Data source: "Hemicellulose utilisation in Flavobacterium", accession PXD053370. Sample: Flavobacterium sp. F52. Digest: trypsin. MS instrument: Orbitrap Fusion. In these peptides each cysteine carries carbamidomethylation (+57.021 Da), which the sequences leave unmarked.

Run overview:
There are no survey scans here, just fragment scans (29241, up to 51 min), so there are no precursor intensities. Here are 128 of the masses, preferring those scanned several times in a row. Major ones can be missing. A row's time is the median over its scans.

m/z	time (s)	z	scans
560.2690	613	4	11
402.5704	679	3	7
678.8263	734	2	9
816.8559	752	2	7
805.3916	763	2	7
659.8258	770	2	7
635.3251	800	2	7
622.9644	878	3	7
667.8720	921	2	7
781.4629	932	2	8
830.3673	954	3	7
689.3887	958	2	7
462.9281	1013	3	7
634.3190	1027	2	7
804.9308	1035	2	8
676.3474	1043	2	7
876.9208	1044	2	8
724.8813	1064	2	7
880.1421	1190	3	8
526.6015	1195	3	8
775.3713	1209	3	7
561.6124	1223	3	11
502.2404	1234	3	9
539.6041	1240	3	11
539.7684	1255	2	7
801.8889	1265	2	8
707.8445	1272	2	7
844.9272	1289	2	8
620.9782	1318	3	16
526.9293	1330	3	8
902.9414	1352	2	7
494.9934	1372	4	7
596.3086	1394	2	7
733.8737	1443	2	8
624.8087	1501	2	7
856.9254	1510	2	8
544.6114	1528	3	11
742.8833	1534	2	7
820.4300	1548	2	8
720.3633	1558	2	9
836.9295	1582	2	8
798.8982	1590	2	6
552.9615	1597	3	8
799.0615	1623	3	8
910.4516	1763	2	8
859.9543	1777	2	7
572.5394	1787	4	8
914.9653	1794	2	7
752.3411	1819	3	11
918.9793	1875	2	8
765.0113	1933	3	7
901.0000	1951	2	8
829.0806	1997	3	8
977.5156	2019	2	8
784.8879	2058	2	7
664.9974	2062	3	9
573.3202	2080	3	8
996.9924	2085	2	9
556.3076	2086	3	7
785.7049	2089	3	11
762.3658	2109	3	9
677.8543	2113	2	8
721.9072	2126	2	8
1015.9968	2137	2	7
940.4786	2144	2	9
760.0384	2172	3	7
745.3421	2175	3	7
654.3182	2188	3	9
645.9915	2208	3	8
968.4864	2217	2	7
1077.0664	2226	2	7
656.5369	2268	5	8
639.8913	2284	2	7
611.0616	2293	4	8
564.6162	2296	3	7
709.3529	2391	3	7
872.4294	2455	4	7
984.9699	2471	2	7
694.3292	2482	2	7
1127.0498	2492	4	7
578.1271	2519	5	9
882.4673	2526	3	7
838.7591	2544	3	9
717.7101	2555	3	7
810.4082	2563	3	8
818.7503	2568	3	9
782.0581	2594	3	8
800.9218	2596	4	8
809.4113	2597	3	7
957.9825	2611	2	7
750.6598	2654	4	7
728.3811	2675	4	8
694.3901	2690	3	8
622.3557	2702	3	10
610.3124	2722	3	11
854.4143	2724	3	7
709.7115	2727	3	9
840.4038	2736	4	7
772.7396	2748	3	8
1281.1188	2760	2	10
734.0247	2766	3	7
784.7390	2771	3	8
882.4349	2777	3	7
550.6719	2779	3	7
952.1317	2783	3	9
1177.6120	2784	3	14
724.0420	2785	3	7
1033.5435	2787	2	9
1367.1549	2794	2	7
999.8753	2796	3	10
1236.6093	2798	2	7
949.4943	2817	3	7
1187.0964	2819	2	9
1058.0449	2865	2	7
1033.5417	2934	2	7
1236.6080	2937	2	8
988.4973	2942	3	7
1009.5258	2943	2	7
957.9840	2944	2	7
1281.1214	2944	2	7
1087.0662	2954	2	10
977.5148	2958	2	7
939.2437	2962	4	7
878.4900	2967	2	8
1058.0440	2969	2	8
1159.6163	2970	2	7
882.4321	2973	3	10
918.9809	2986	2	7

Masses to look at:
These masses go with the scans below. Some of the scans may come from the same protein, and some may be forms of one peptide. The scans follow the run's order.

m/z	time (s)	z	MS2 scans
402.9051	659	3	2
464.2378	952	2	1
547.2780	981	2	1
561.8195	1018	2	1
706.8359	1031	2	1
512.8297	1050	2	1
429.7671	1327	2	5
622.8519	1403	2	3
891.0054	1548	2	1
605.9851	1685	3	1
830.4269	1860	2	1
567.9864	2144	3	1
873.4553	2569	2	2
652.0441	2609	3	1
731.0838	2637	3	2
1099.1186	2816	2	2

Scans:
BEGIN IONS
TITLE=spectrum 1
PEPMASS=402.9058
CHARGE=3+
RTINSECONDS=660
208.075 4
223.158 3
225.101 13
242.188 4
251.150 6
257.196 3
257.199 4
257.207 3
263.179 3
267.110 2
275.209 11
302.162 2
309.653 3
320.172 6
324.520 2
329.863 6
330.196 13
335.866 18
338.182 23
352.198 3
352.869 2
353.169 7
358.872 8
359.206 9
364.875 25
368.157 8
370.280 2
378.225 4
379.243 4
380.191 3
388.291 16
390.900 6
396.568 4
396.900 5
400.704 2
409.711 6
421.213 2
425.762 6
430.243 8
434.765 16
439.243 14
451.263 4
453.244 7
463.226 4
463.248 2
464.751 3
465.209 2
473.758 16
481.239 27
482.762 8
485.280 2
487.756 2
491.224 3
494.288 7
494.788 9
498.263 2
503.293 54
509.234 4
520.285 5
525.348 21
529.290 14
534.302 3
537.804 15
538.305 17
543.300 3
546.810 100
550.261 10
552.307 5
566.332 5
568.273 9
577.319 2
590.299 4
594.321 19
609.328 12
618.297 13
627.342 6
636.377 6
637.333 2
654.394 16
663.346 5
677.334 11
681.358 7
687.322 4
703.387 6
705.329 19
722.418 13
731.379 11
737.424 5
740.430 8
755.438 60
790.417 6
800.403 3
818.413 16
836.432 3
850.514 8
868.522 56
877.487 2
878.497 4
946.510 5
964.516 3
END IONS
Candidate sequences: no confident match
Several fragments fit a peptide of similar m/z: ISHLTEHLKK, charge 3, m/z 402.57; its peaks: y2 275.209, b3 338.182, y3 388.291, y4 525.348, y5 654.394, b6 681.358, y6 755.438, b7 818.413, y7 868.522

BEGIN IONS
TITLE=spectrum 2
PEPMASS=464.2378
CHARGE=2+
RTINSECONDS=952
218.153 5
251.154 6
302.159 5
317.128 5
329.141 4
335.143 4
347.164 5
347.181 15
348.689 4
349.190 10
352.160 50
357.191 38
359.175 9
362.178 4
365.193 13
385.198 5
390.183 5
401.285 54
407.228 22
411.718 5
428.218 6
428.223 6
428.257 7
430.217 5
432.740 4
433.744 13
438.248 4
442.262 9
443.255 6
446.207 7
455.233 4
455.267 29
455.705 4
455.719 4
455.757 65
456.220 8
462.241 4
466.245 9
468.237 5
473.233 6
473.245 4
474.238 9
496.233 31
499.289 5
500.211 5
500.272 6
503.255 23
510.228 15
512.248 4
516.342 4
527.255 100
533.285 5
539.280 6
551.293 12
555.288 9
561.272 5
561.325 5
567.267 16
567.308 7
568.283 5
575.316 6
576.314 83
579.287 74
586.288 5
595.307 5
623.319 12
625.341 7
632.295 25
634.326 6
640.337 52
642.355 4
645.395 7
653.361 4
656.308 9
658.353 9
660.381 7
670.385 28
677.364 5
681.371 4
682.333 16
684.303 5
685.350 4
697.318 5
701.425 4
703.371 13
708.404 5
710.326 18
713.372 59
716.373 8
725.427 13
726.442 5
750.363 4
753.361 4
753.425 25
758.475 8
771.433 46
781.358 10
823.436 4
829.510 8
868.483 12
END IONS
Candidate sequences:
* DVHLNMAK (highly likely, 95%)
Annotation:
* 218.153 = y2
* 349.190 = y3
* 576.314 = y5
* 713.372 = y6
* 357.191 = y6++
* 352.160 = b3
* 579.287 = b5
* 710.326 = b6
* 781.358 = b7
* 446.207 = y4-NH3
* 561.272 = b5-H2O
* 551.293 = a5
* 682.333 = a6
* 455.233 = prec-H2O++
* 455.719 = prec-NH3++
* 317.128 = int. NMA
* 359.175 = int. LNM
* 365.193 = int. HLN
* 496.233 = int. HLNM
Likely interfering peptide: RTGPDLLR, charge 2, m/z 464.27; its peaks: y3 401.285, b5 527.255, b6 640.337, y6 670.385, b7 753.425, y7 771.433

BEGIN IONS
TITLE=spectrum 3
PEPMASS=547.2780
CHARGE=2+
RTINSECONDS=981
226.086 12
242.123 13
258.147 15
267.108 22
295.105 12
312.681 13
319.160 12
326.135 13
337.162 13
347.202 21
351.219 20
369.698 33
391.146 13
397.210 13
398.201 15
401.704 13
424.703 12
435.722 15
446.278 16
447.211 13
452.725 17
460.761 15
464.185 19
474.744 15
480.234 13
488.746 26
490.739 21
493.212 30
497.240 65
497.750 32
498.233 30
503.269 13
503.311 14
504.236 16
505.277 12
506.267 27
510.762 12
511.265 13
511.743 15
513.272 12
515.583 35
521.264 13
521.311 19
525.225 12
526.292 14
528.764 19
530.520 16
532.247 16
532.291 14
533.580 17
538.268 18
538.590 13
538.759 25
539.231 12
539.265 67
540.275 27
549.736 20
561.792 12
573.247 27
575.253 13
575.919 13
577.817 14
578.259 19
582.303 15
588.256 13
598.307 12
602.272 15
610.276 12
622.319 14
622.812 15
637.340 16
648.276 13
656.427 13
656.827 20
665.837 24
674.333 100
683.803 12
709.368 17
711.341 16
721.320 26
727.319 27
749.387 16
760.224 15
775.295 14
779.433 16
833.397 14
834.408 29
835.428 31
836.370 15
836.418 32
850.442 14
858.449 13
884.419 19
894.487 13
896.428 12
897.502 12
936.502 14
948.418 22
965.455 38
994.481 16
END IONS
Candidate sequences:
* KEAEDFLNK (highly likely, 90%)
Annotation:
* 521.311 = y4
* 836.418 = y7
* 965.455 = y8
* 258.147 = b2
* 573.247 = b5
* 833.397 = b7
* 948.418 = y8-NH3
* 538.268 = prec-H2O++
* 538.759 = prec-NH3++

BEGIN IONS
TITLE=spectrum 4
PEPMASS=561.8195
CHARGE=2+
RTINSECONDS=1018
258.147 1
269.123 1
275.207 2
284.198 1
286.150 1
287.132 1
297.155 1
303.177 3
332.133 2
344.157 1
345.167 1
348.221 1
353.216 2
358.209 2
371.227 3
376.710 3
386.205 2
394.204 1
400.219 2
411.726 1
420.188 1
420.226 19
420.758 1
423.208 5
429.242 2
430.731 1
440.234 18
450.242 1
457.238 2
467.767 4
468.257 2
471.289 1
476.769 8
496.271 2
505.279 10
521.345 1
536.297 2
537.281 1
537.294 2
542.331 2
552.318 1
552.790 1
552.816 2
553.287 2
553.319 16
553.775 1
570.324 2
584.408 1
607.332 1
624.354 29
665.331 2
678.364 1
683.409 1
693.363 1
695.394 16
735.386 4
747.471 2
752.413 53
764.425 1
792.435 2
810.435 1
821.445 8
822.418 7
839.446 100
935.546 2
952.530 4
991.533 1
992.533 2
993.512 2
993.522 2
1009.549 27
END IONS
Candidate sequences:
* IGISGAAIHQR (almost certain, 99%)
Annotation:
* 303.177 = y2
* 440.234 = y3
* 553.319 = y4
* 624.354 = y5
* 695.394 = y6
* 752.413 = y7
* 376.710 = y7++
* 839.446 = y8
* 420.226 = y8++
* 952.530 = y9
* 476.769 = y9++
* 1009.549 = y10
* 505.279 = y10++
* 284.198 = b3
* 371.227 = b4
* 570.324 = b7
* 683.409 = b8
* 286.150 = y2-NH3
* 423.208 = y3-NH3
* 536.297 = y4-NH3
* 607.332 = y5-NH3
* 678.364 = y6-NH3
* 735.386 = y7-NH3
* 822.418 = y8-NH3
* 467.767 = y9-H2O++
* 468.257 = y9-NH3++
* 991.533 = y10-H2O
* 992.533 = y10-NH3
* 496.271 = y10-H2O++
* 353.216 = b4-H2O
* 552.318 = b7-H2O
* 542.331 = a7
* 552.816 = prec-H2O++
* 287.132 = int. SGAA
* 450.242 = int. AIHQ

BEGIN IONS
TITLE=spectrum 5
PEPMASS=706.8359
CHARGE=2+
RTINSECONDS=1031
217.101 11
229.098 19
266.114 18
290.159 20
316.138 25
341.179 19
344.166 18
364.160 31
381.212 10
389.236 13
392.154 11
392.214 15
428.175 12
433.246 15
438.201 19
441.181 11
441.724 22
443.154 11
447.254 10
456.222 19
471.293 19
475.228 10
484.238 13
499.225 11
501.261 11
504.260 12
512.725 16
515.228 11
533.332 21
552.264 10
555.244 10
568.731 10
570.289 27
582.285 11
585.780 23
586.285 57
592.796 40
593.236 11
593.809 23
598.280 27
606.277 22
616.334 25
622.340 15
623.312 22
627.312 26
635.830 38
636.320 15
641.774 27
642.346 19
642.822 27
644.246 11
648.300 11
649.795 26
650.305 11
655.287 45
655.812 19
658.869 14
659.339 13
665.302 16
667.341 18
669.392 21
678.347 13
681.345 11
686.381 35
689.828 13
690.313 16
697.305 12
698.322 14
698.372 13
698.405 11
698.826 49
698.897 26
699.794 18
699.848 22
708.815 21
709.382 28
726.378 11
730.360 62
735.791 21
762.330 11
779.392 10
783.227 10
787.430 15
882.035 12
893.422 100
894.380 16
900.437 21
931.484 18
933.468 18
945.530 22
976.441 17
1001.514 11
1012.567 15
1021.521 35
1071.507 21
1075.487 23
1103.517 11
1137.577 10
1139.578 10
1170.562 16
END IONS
Candidate sequences:
* NNYKYPDEELK (almost certain, 99%)
Annotation:
* 389.236 = y3
* 730.360 = y6
* 893.422 = y7
* 1021.521 = y8
* 592.796 = y9++
* 392.154 = b3
* 512.725 = b8++
* 501.261 = y4-NH3
* 665.302 = b5-H2O
* 568.731 = b9-NH3++
* 364.160 = a3
* 698.322 = prec-NH3++

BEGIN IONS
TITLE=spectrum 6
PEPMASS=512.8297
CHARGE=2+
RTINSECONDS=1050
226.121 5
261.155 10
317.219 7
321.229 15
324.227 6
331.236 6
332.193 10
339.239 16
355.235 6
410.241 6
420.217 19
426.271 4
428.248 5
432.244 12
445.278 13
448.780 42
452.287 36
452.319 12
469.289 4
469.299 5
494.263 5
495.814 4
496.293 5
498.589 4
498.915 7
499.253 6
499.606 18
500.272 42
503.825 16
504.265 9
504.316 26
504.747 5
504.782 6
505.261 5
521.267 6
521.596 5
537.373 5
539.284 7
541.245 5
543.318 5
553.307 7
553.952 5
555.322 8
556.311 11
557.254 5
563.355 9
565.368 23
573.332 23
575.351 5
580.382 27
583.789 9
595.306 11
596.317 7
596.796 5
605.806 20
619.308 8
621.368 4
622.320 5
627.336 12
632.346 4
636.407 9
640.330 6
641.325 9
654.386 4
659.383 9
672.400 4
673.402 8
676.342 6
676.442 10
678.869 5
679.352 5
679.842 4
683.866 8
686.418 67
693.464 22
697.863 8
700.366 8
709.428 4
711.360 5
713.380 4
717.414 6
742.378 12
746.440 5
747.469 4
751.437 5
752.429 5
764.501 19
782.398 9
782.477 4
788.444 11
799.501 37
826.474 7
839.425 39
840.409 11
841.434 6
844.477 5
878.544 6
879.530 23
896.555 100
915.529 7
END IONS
Candidate sequences:
* KPILQIANK (almost certain, 99%)
Annotation:
* 261.155 = y2
* 332.193 = y3
* 445.278 = y4
* 573.332 = y5
* 686.418 = y6
* 799.501 = y7
* 896.555 = y8
* 448.780 = y8++
* 339.239 = b3
* 452.319 = b4
* 580.382 = b5
* 693.464 = b6
* 764.501 = b7
* 878.544 = b8
* 428.248 = y4-NH3
* 556.311 = y5-NH3
* 782.477 = y7-NH3
* 879.530 = y8-NH3
* 321.229 = b3-H2O
* 563.355 = b5-NH3
* 676.442 = b6-NH3
* 747.469 = b7-NH3
* 503.825 = prec-H2O++
* 504.316 = prec-NH3++
* 324.227 = int. PIL
* 355.235 = int. ILQ
* 426.271 = int. LQIA
* 452.287 = int. PILQ
* 565.368 = int. PILQI
* 636.407 = int. PILQIA

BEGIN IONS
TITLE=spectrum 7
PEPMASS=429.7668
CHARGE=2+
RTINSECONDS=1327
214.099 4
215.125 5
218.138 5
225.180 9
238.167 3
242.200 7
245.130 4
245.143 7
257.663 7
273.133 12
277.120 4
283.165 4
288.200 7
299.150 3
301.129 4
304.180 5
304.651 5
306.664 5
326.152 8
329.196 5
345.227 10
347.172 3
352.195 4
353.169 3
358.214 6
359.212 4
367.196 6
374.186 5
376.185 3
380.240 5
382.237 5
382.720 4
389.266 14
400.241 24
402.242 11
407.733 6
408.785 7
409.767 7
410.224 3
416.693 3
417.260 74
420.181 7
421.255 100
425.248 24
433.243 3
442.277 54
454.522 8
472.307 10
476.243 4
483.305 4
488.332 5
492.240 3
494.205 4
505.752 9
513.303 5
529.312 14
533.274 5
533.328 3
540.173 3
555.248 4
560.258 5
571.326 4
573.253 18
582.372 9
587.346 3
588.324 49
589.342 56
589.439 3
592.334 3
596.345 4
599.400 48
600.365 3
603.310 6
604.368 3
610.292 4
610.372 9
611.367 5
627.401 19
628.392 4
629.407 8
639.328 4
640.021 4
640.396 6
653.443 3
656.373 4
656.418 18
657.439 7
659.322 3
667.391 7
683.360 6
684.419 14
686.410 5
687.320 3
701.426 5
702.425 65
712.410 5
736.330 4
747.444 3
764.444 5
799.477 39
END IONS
Candidate sequences:
* RIFPIGR (almost certain, 99%)
Annotation:
* 345.227 = y3
* 442.277 = y4
* 589.342 = y5
* 702.425 = y6
* 417.260 = b3
* 257.663 = b4++
* 627.401 = b5
* 684.419 = b6
* 425.248 = y4-NH3
* 400.241 = b3-NH3
* 610.372 = b5-NH3
* 667.391 = b6-NH3
* 242.200 = a2
* 389.266 = a3
* 599.400 = a5
* 421.255 = prec-NH3++
* 245.130 = int. FP
* 358.214 = int. IFP

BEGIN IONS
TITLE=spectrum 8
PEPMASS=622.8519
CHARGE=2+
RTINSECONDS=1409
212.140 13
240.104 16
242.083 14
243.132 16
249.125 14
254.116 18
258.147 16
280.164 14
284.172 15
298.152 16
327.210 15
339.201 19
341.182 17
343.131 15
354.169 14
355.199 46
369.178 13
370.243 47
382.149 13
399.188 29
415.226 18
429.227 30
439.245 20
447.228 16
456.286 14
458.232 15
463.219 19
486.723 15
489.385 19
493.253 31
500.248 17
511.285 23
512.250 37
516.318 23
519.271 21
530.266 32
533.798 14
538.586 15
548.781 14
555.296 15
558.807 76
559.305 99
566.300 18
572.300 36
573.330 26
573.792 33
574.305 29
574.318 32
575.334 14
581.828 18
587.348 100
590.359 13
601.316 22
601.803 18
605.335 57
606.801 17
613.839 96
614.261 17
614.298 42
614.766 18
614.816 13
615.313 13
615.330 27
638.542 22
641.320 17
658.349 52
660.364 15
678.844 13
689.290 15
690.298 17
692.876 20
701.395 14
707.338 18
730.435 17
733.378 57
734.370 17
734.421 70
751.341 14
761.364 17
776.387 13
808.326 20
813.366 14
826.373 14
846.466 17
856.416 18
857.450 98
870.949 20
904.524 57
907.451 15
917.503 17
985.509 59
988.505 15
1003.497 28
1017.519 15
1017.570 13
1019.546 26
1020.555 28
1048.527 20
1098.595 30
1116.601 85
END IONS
Candidate sequences:
* KPDGLFAQQLK (almost certain, 99%)
Annotation:
* 516.318 = y4
* 587.348 = y5
* 734.421 = y6
* 904.524 = y8
* 1019.546 = y9
* 1116.601 = y10
* 558.807 = y10++
* 341.182 = b3
* 511.285 = b5
* 658.349 = b6
* 857.450 = b8
* 429.227 = b8++
* 985.509 = b9
* 493.253 = b9++
* 1098.595 = b10
* 370.243 = y3-H2O
* 641.320 = b6-NH3
* 613.839 = prec-H2O++
* 559.305 = y10++ M+1
* 1020.555 = y9 M+1
Likely interfering peptide: TPEALEAVSTAR, charge 2, m/z 622.82; its peaks: b4 399.188, y7 733.378, y8 846.466, y9 917.503

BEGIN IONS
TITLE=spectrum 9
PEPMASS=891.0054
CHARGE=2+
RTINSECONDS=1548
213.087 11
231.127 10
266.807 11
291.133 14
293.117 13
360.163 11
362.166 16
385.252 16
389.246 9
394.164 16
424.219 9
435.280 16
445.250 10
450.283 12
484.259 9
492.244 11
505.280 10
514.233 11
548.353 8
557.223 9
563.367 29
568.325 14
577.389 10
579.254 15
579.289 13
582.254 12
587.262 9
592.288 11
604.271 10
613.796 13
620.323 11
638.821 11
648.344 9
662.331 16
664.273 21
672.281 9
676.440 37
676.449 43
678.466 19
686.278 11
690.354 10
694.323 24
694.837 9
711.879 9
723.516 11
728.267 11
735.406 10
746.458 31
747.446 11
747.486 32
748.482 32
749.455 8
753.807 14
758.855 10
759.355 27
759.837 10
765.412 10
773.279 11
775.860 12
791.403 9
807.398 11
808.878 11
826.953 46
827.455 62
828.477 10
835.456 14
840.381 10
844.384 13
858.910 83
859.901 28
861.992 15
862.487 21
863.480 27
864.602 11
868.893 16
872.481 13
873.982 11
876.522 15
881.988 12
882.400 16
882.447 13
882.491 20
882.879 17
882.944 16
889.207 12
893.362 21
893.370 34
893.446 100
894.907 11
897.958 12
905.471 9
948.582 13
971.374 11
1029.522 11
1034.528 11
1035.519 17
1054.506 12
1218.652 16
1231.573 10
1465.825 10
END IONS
Candidate sequences:
* KHALLLAEAGYTQPIR (highly likely, 90%)
Annotation:
* 385.252 = y3
* 905.471 = y8
* 1034.528 = y9
* 1218.652 = y11
* 826.953 = y15++
* 450.283 = b4
* 563.367 = b5
* 676.449 = b6
* 747.486 = b7
* 876.522 = b8
* 881.988 = prec-H2O++
* 882.491 = prec-NH3++
* 827.455 = y15++ M+1

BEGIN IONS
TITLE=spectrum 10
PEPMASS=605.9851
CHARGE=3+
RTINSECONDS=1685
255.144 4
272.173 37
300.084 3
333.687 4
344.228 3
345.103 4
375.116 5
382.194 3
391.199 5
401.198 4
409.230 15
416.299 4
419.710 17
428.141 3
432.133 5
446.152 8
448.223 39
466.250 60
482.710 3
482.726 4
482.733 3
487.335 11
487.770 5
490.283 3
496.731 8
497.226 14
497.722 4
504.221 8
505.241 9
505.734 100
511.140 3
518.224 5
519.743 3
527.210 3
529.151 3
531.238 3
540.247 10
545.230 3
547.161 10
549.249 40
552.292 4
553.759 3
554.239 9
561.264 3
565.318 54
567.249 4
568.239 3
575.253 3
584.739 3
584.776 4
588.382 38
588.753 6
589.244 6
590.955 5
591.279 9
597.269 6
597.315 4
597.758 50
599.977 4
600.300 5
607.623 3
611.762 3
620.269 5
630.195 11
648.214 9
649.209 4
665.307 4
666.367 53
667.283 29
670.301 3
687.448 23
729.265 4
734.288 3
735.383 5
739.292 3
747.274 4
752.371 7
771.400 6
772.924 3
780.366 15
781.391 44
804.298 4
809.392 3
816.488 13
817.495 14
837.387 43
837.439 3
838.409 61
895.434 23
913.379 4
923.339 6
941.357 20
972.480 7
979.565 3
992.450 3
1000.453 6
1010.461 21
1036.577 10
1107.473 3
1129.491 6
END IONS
Candidate sequences:
* RMSEYLGYEVTALKR (almost certain, 99%)
Annotation:
* 416.299 = y3
* 487.335 = y4
* 588.382 = y5
* 687.448 = y6
* 344.228 = y6++
* 816.488 = y7
* 979.565 = y8
* 490.283 = y8++
* 1036.577 = y9
* 504.221 = b4
* 667.283 = b5
* 780.366 = b6
* 837.387 = b7
* 1000.453 = b8
* 1129.491 = b9
* 665.307 = b11++
* 752.371 = a6
* 809.392 = a7
* 599.977 = prec-H2O+++
* 600.300 = prec-NH3+++

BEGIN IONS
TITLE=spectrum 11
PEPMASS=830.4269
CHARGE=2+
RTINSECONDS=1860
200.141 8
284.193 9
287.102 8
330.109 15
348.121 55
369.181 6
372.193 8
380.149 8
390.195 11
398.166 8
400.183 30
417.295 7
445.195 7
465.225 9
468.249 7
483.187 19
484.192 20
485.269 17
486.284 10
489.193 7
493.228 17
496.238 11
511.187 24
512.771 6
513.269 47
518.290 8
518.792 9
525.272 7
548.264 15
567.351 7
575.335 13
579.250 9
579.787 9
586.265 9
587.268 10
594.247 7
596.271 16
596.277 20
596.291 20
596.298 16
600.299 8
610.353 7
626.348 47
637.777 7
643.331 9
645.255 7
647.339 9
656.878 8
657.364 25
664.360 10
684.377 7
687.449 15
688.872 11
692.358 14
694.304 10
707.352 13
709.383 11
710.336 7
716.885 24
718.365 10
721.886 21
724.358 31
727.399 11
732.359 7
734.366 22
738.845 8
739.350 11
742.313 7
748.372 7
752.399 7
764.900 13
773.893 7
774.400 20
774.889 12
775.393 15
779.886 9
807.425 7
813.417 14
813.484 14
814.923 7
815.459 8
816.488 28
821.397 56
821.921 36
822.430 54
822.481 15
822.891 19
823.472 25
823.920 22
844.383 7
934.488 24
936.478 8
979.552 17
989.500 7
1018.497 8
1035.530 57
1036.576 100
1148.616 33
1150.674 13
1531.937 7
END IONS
Relative to scan 10, the neutral mass is about 156.09 Da lighter. Recurring here: that scan's y6, y7, y8 and y9. Moved by the same mass: that scan's b4 to 348.121 (b3 here), b5 to 511.187 (b4 here).
Candidate sequences:
* MSEYLGYEVTALKR (highly likely, 90%)
Annotation:
* 687.449 = y6
* 816.488 = y7
* 979.552 = y8
* 1036.576 = y9
* 518.792 = y9++
* 575.335 = y10++
* 764.900 = y13++
* 348.121 = b3
* 511.187 = b4
* 330.109 = b3-H2O
* 734.366 = b13-H2O++
* 483.187 = a4
* 821.921 = prec-NH3++
* 493.228 = int. SEYL
* 822.430 = prec-NH3++ M+1

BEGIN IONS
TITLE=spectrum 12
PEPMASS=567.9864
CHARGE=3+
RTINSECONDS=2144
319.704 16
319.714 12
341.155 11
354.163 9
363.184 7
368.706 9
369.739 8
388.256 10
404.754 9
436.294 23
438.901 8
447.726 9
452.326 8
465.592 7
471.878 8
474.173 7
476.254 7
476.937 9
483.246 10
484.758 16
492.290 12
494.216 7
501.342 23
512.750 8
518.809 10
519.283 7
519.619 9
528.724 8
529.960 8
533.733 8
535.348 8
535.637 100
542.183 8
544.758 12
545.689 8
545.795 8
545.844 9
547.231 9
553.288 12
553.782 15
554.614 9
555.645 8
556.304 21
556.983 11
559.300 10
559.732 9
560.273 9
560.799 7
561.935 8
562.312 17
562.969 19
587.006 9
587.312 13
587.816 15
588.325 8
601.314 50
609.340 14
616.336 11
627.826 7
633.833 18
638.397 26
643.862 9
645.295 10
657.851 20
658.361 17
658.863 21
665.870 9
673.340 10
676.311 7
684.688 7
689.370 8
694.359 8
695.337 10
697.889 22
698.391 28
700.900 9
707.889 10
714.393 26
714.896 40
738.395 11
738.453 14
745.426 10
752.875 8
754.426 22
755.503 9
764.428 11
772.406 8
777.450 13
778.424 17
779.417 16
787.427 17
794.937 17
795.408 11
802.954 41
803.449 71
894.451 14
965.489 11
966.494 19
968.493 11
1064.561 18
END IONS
Candidate sequences:
* PPLKLDDDAVHLLQK (almost certain, 99%)
Annotation:
* 388.256 = y3
* 501.342 = y4
* 638.397 = y5
* 319.704 = y5++
* 404.754 = y7++
* 633.833 = y11++
* 697.889 = y12++
* 465.592 = y12+++
* 754.426 = y13++
* 802.954 = y14++
* 535.637 = y14+++
* 436.294 = b4
* 779.417 = b7
* 894.451 = b8
* 447.726 = b8++
* 965.489 = b9
* 483.246 = b9++
* 1064.561 = b10
* 601.314 = b11++
* 657.851 = b12++
* 714.393 = b13++
* 778.424 = b14++
* 689.370 = y12-NH3++
* 745.426 = y13-H2O++
* 562.312 = prec-NH3+++
* 492.290 = int. HLLQ
* 698.391 = y12++ M+1
* 714.896 = b13++ M+1
* 803.449 = y14++ M+1

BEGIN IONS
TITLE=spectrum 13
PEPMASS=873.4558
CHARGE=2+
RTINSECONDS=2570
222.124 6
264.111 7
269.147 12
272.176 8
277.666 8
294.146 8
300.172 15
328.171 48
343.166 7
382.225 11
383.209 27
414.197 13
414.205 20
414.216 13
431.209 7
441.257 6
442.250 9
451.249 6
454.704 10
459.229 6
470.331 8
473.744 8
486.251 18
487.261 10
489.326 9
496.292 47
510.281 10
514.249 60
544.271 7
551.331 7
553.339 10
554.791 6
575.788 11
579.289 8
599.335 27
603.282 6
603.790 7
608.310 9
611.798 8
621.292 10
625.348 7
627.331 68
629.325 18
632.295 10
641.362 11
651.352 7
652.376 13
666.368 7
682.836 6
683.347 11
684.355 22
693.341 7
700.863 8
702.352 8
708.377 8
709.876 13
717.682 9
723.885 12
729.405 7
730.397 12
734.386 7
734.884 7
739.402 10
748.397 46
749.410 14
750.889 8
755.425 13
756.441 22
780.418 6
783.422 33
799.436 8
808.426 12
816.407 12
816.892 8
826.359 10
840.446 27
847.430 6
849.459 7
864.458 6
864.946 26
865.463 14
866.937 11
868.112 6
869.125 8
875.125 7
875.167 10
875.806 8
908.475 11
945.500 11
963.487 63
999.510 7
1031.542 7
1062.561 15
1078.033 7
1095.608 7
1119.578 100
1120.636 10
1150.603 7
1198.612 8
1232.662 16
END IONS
Candidate sequences:
* MPVWLGVGGTPESFIR (almost certain, 98%)
Annotation:
* 651.352 = y5
* 748.397 = y6
* 849.459 = y7
* 963.487 = y9
* 1062.561 = y10
* 1119.578 = y11
* 1232.662 = y12
* 709.876 = y13++
* 328.171 = b3
* 514.249 = b4
* 627.331 = b5
* 684.355 = b6
* 783.422 = b7
* 840.446 = b8
* 730.397 = y6-H2O
* 473.744 = y9-NH3++
* 700.863 = y13-H2O++
* 750.889 = y14-NH3++
* 799.436 = y15-NH3++
* 300.172 = a3
* 486.251 = a4
* 599.335 = a5
* 755.425 = a7
* 864.458 = prec-H2O++
* 864.946 = prec-NH3++
* 383.209 = int. PVW
* 496.292 = int. PVWL

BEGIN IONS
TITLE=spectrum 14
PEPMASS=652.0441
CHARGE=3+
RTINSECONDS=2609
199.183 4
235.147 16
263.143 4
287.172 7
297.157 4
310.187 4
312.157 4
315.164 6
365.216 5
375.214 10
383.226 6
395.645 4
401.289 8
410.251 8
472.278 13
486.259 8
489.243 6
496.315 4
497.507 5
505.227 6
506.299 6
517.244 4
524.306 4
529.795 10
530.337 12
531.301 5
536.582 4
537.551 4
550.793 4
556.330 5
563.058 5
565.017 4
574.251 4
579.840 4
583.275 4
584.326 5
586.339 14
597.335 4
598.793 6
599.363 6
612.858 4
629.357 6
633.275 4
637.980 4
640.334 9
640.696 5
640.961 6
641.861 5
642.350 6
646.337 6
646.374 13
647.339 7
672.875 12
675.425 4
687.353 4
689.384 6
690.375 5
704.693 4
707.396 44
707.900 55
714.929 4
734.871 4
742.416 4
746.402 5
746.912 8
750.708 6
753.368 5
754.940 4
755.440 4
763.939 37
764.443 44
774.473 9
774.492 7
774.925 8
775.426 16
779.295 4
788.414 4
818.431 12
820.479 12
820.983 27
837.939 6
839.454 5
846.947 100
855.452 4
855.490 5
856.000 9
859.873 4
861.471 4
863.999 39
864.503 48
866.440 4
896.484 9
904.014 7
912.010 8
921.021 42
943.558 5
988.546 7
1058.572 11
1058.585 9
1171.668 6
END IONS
Candidate sequences:
* INSLLIEIDGIDKEILR (almost certain, 99%)
Annotation:
* 401.289 = y3
* 530.337 = y4
* 943.558 = y8
* 472.278 = y8++
* 1058.585 = y9
* 529.795 = y9++
* 1171.668 = y10
* 586.339 = y10++
* 707.396 = y12++
* 763.939 = y13++
* 820.479 = y14++
* 863.999 = y15++
* 921.021 = y16++
* 315.164 = b3
* 755.440 = y6-H2O
* 641.861 = y11-H2O++
* 642.350 = y11-NH3++
* 754.940 = y13-H2O++
* 855.490 = y15-NH3++
* 912.010 = y16-H2O++
* 297.157 = b3-H2O
* 524.306 = b5-NH3
* 287.172 = a3
* 646.374 = prec-NH3+++
* 707.900 = y12++ M+1
* 764.443 = y13++ M+1
* 864.503 = y15++ M+1

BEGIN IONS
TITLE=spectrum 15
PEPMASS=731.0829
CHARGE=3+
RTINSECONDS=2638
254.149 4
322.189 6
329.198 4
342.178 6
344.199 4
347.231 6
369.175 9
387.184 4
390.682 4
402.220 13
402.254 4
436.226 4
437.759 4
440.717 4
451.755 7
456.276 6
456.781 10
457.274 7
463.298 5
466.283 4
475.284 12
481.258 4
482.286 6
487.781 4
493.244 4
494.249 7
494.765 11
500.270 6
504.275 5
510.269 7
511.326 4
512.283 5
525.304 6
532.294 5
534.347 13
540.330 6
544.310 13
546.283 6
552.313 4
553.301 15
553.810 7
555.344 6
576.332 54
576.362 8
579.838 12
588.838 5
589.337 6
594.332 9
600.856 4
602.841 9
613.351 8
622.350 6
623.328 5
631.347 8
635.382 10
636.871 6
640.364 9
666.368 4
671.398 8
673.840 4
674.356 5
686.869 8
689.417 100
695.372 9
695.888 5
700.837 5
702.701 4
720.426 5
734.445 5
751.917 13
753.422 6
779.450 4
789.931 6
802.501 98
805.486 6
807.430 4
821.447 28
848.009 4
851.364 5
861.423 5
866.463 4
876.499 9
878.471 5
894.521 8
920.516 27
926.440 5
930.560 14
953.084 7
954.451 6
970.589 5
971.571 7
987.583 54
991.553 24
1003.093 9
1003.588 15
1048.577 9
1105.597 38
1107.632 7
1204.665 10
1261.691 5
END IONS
Candidate sequences:
* GETVLIHAVAGGVGQILTQISK (almost certain, 99%)
Annotation:
* 347.231 = y3
* 475.284 = y4
* 576.332 = y5
* 689.417 = y6
* 802.501 = y7
* 930.560 = y8
* 987.583 = y9
* 600.856 = y12++
* 635.382 = y19+++
* 1003.093 = y20++
* 387.184 = b4
* 500.270 = b5
* 613.351 = b6
* 821.447 = b8
* 920.516 = b9
* 991.553 = b10
* 1048.577 = b11
* 1105.597 = b12
* 553.301 = b12++
* 1204.665 = b13
* 602.841 = b13++
* 1261.691 = b14
* 631.347 = b14++
* 695.372 = b15++
* 751.917 = b16++
* 457.274 = y4-H2O
* 671.398 = y6-H2O
* 456.781 = y8-H2O++
* 894.521 = y18-NH3++
* 369.175 = b4-H2O
* 402.220 = b8-H2O++
* 451.755 = b9-H2O++
* 622.350 = b14-H2O++
* 686.869 = b15-NH3++
* 322.189 = int. IHA
* 342.178 = int. GVGQ
* 463.298 = int. VLIH
* 1003.588 = y20++ M+1

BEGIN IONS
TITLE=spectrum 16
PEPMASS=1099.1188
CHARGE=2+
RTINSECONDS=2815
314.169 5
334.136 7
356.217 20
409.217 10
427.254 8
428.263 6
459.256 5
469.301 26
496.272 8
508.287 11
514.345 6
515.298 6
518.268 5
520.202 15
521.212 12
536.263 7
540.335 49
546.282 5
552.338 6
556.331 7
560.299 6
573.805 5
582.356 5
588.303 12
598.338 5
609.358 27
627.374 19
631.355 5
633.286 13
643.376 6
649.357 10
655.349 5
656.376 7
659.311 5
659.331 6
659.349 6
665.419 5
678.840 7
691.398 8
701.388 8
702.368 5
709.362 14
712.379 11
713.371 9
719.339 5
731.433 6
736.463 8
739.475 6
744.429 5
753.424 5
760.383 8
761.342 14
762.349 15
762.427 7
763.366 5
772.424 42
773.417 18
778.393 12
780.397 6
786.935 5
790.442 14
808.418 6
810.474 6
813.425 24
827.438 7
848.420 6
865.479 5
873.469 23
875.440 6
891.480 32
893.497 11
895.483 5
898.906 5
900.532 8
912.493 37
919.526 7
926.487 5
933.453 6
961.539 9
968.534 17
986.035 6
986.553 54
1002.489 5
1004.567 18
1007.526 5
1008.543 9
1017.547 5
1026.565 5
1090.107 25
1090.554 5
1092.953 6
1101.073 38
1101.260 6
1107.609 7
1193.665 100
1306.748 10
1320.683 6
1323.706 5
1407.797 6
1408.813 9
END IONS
Candidate sequences:
* IIELASYTLPAIVTGFVAYR (almost certain, 99%)
Annotation:
* 409.217 = y3
* 508.287 = y4
* 655.349 = y5
* 712.379 = y6
* 813.425 = y7
* 912.493 = y8
* 1193.665 = y11
* 1306.748 = y12
* 1407.797 = y13
* 986.035 = y18++
* 356.217 = b3
* 469.301 = b4
* 540.335 = b5
* 627.374 = b6
* 790.442 = b7
* 891.480 = b8
* 1004.567 = b9
* 1008.543 = y9-NH3
* 609.358 = b6-H2O
* 772.424 = b7-H2O
* 873.469 = b8-H2O
* 986.553 = b9-H2O
* 1090.107 = prec-H2O++
* 314.169 = int. ELA
* 427.254 = int. IELA

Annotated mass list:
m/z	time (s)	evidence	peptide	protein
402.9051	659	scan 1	unlabelled	-
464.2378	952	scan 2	DVHLNMAK	-
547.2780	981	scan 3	KEAEDFLNK	-
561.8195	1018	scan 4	IGISGAAIHQR	AsnC family transcriptional regulator (A0A444W083)
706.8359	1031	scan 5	NNYKYPDEELK	-
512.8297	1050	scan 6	KPILQIANK	AsnC family transcriptional regulator (A0A444W083)
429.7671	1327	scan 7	RIFPIGR	Pseudouridine synthase (A0A444VST5)
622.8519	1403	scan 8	KPDGLFAQQLK	-
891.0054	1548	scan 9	KHALLLAEAGYTQPIR	-
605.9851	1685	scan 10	RMSEYLGYEVTALKR	Pseudouridine synthase (A0A444VST5)
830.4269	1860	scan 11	MSEYLGYEVTALKR	Pseudouridine synthase (A0A444VST5)
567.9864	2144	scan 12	PPLKLDDDAVHLLQK	-
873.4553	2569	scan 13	MPVWLGVGGTPESFIR	-
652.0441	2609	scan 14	INSLLIEIDGIDKEILR	AsnC family transcriptional regulator (A0A444W083)
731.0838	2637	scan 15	GETVLIHAVAGGVGQILTQISK	Alcohol dehydrogenase (A0A444VVW4)
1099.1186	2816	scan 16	IIELASYTLPAIVTGFVAYR	-

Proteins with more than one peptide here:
- Scans 4, 6 and 14: 3 peptides of AsnC family transcriptional regulator (NU08_1567, A0A444W083, Flavobacterium anhuiense). These scans cover residues 3-19 and 27-46 of its 156 residues.
- Scans 7, 10 and 11: 3 peptides of Pseudouridine synthase (NU08_4221, A0A444VST5, Flavobacterium anhuiense). These scans cover residues 97-103 and 189-203 of its 279 residues.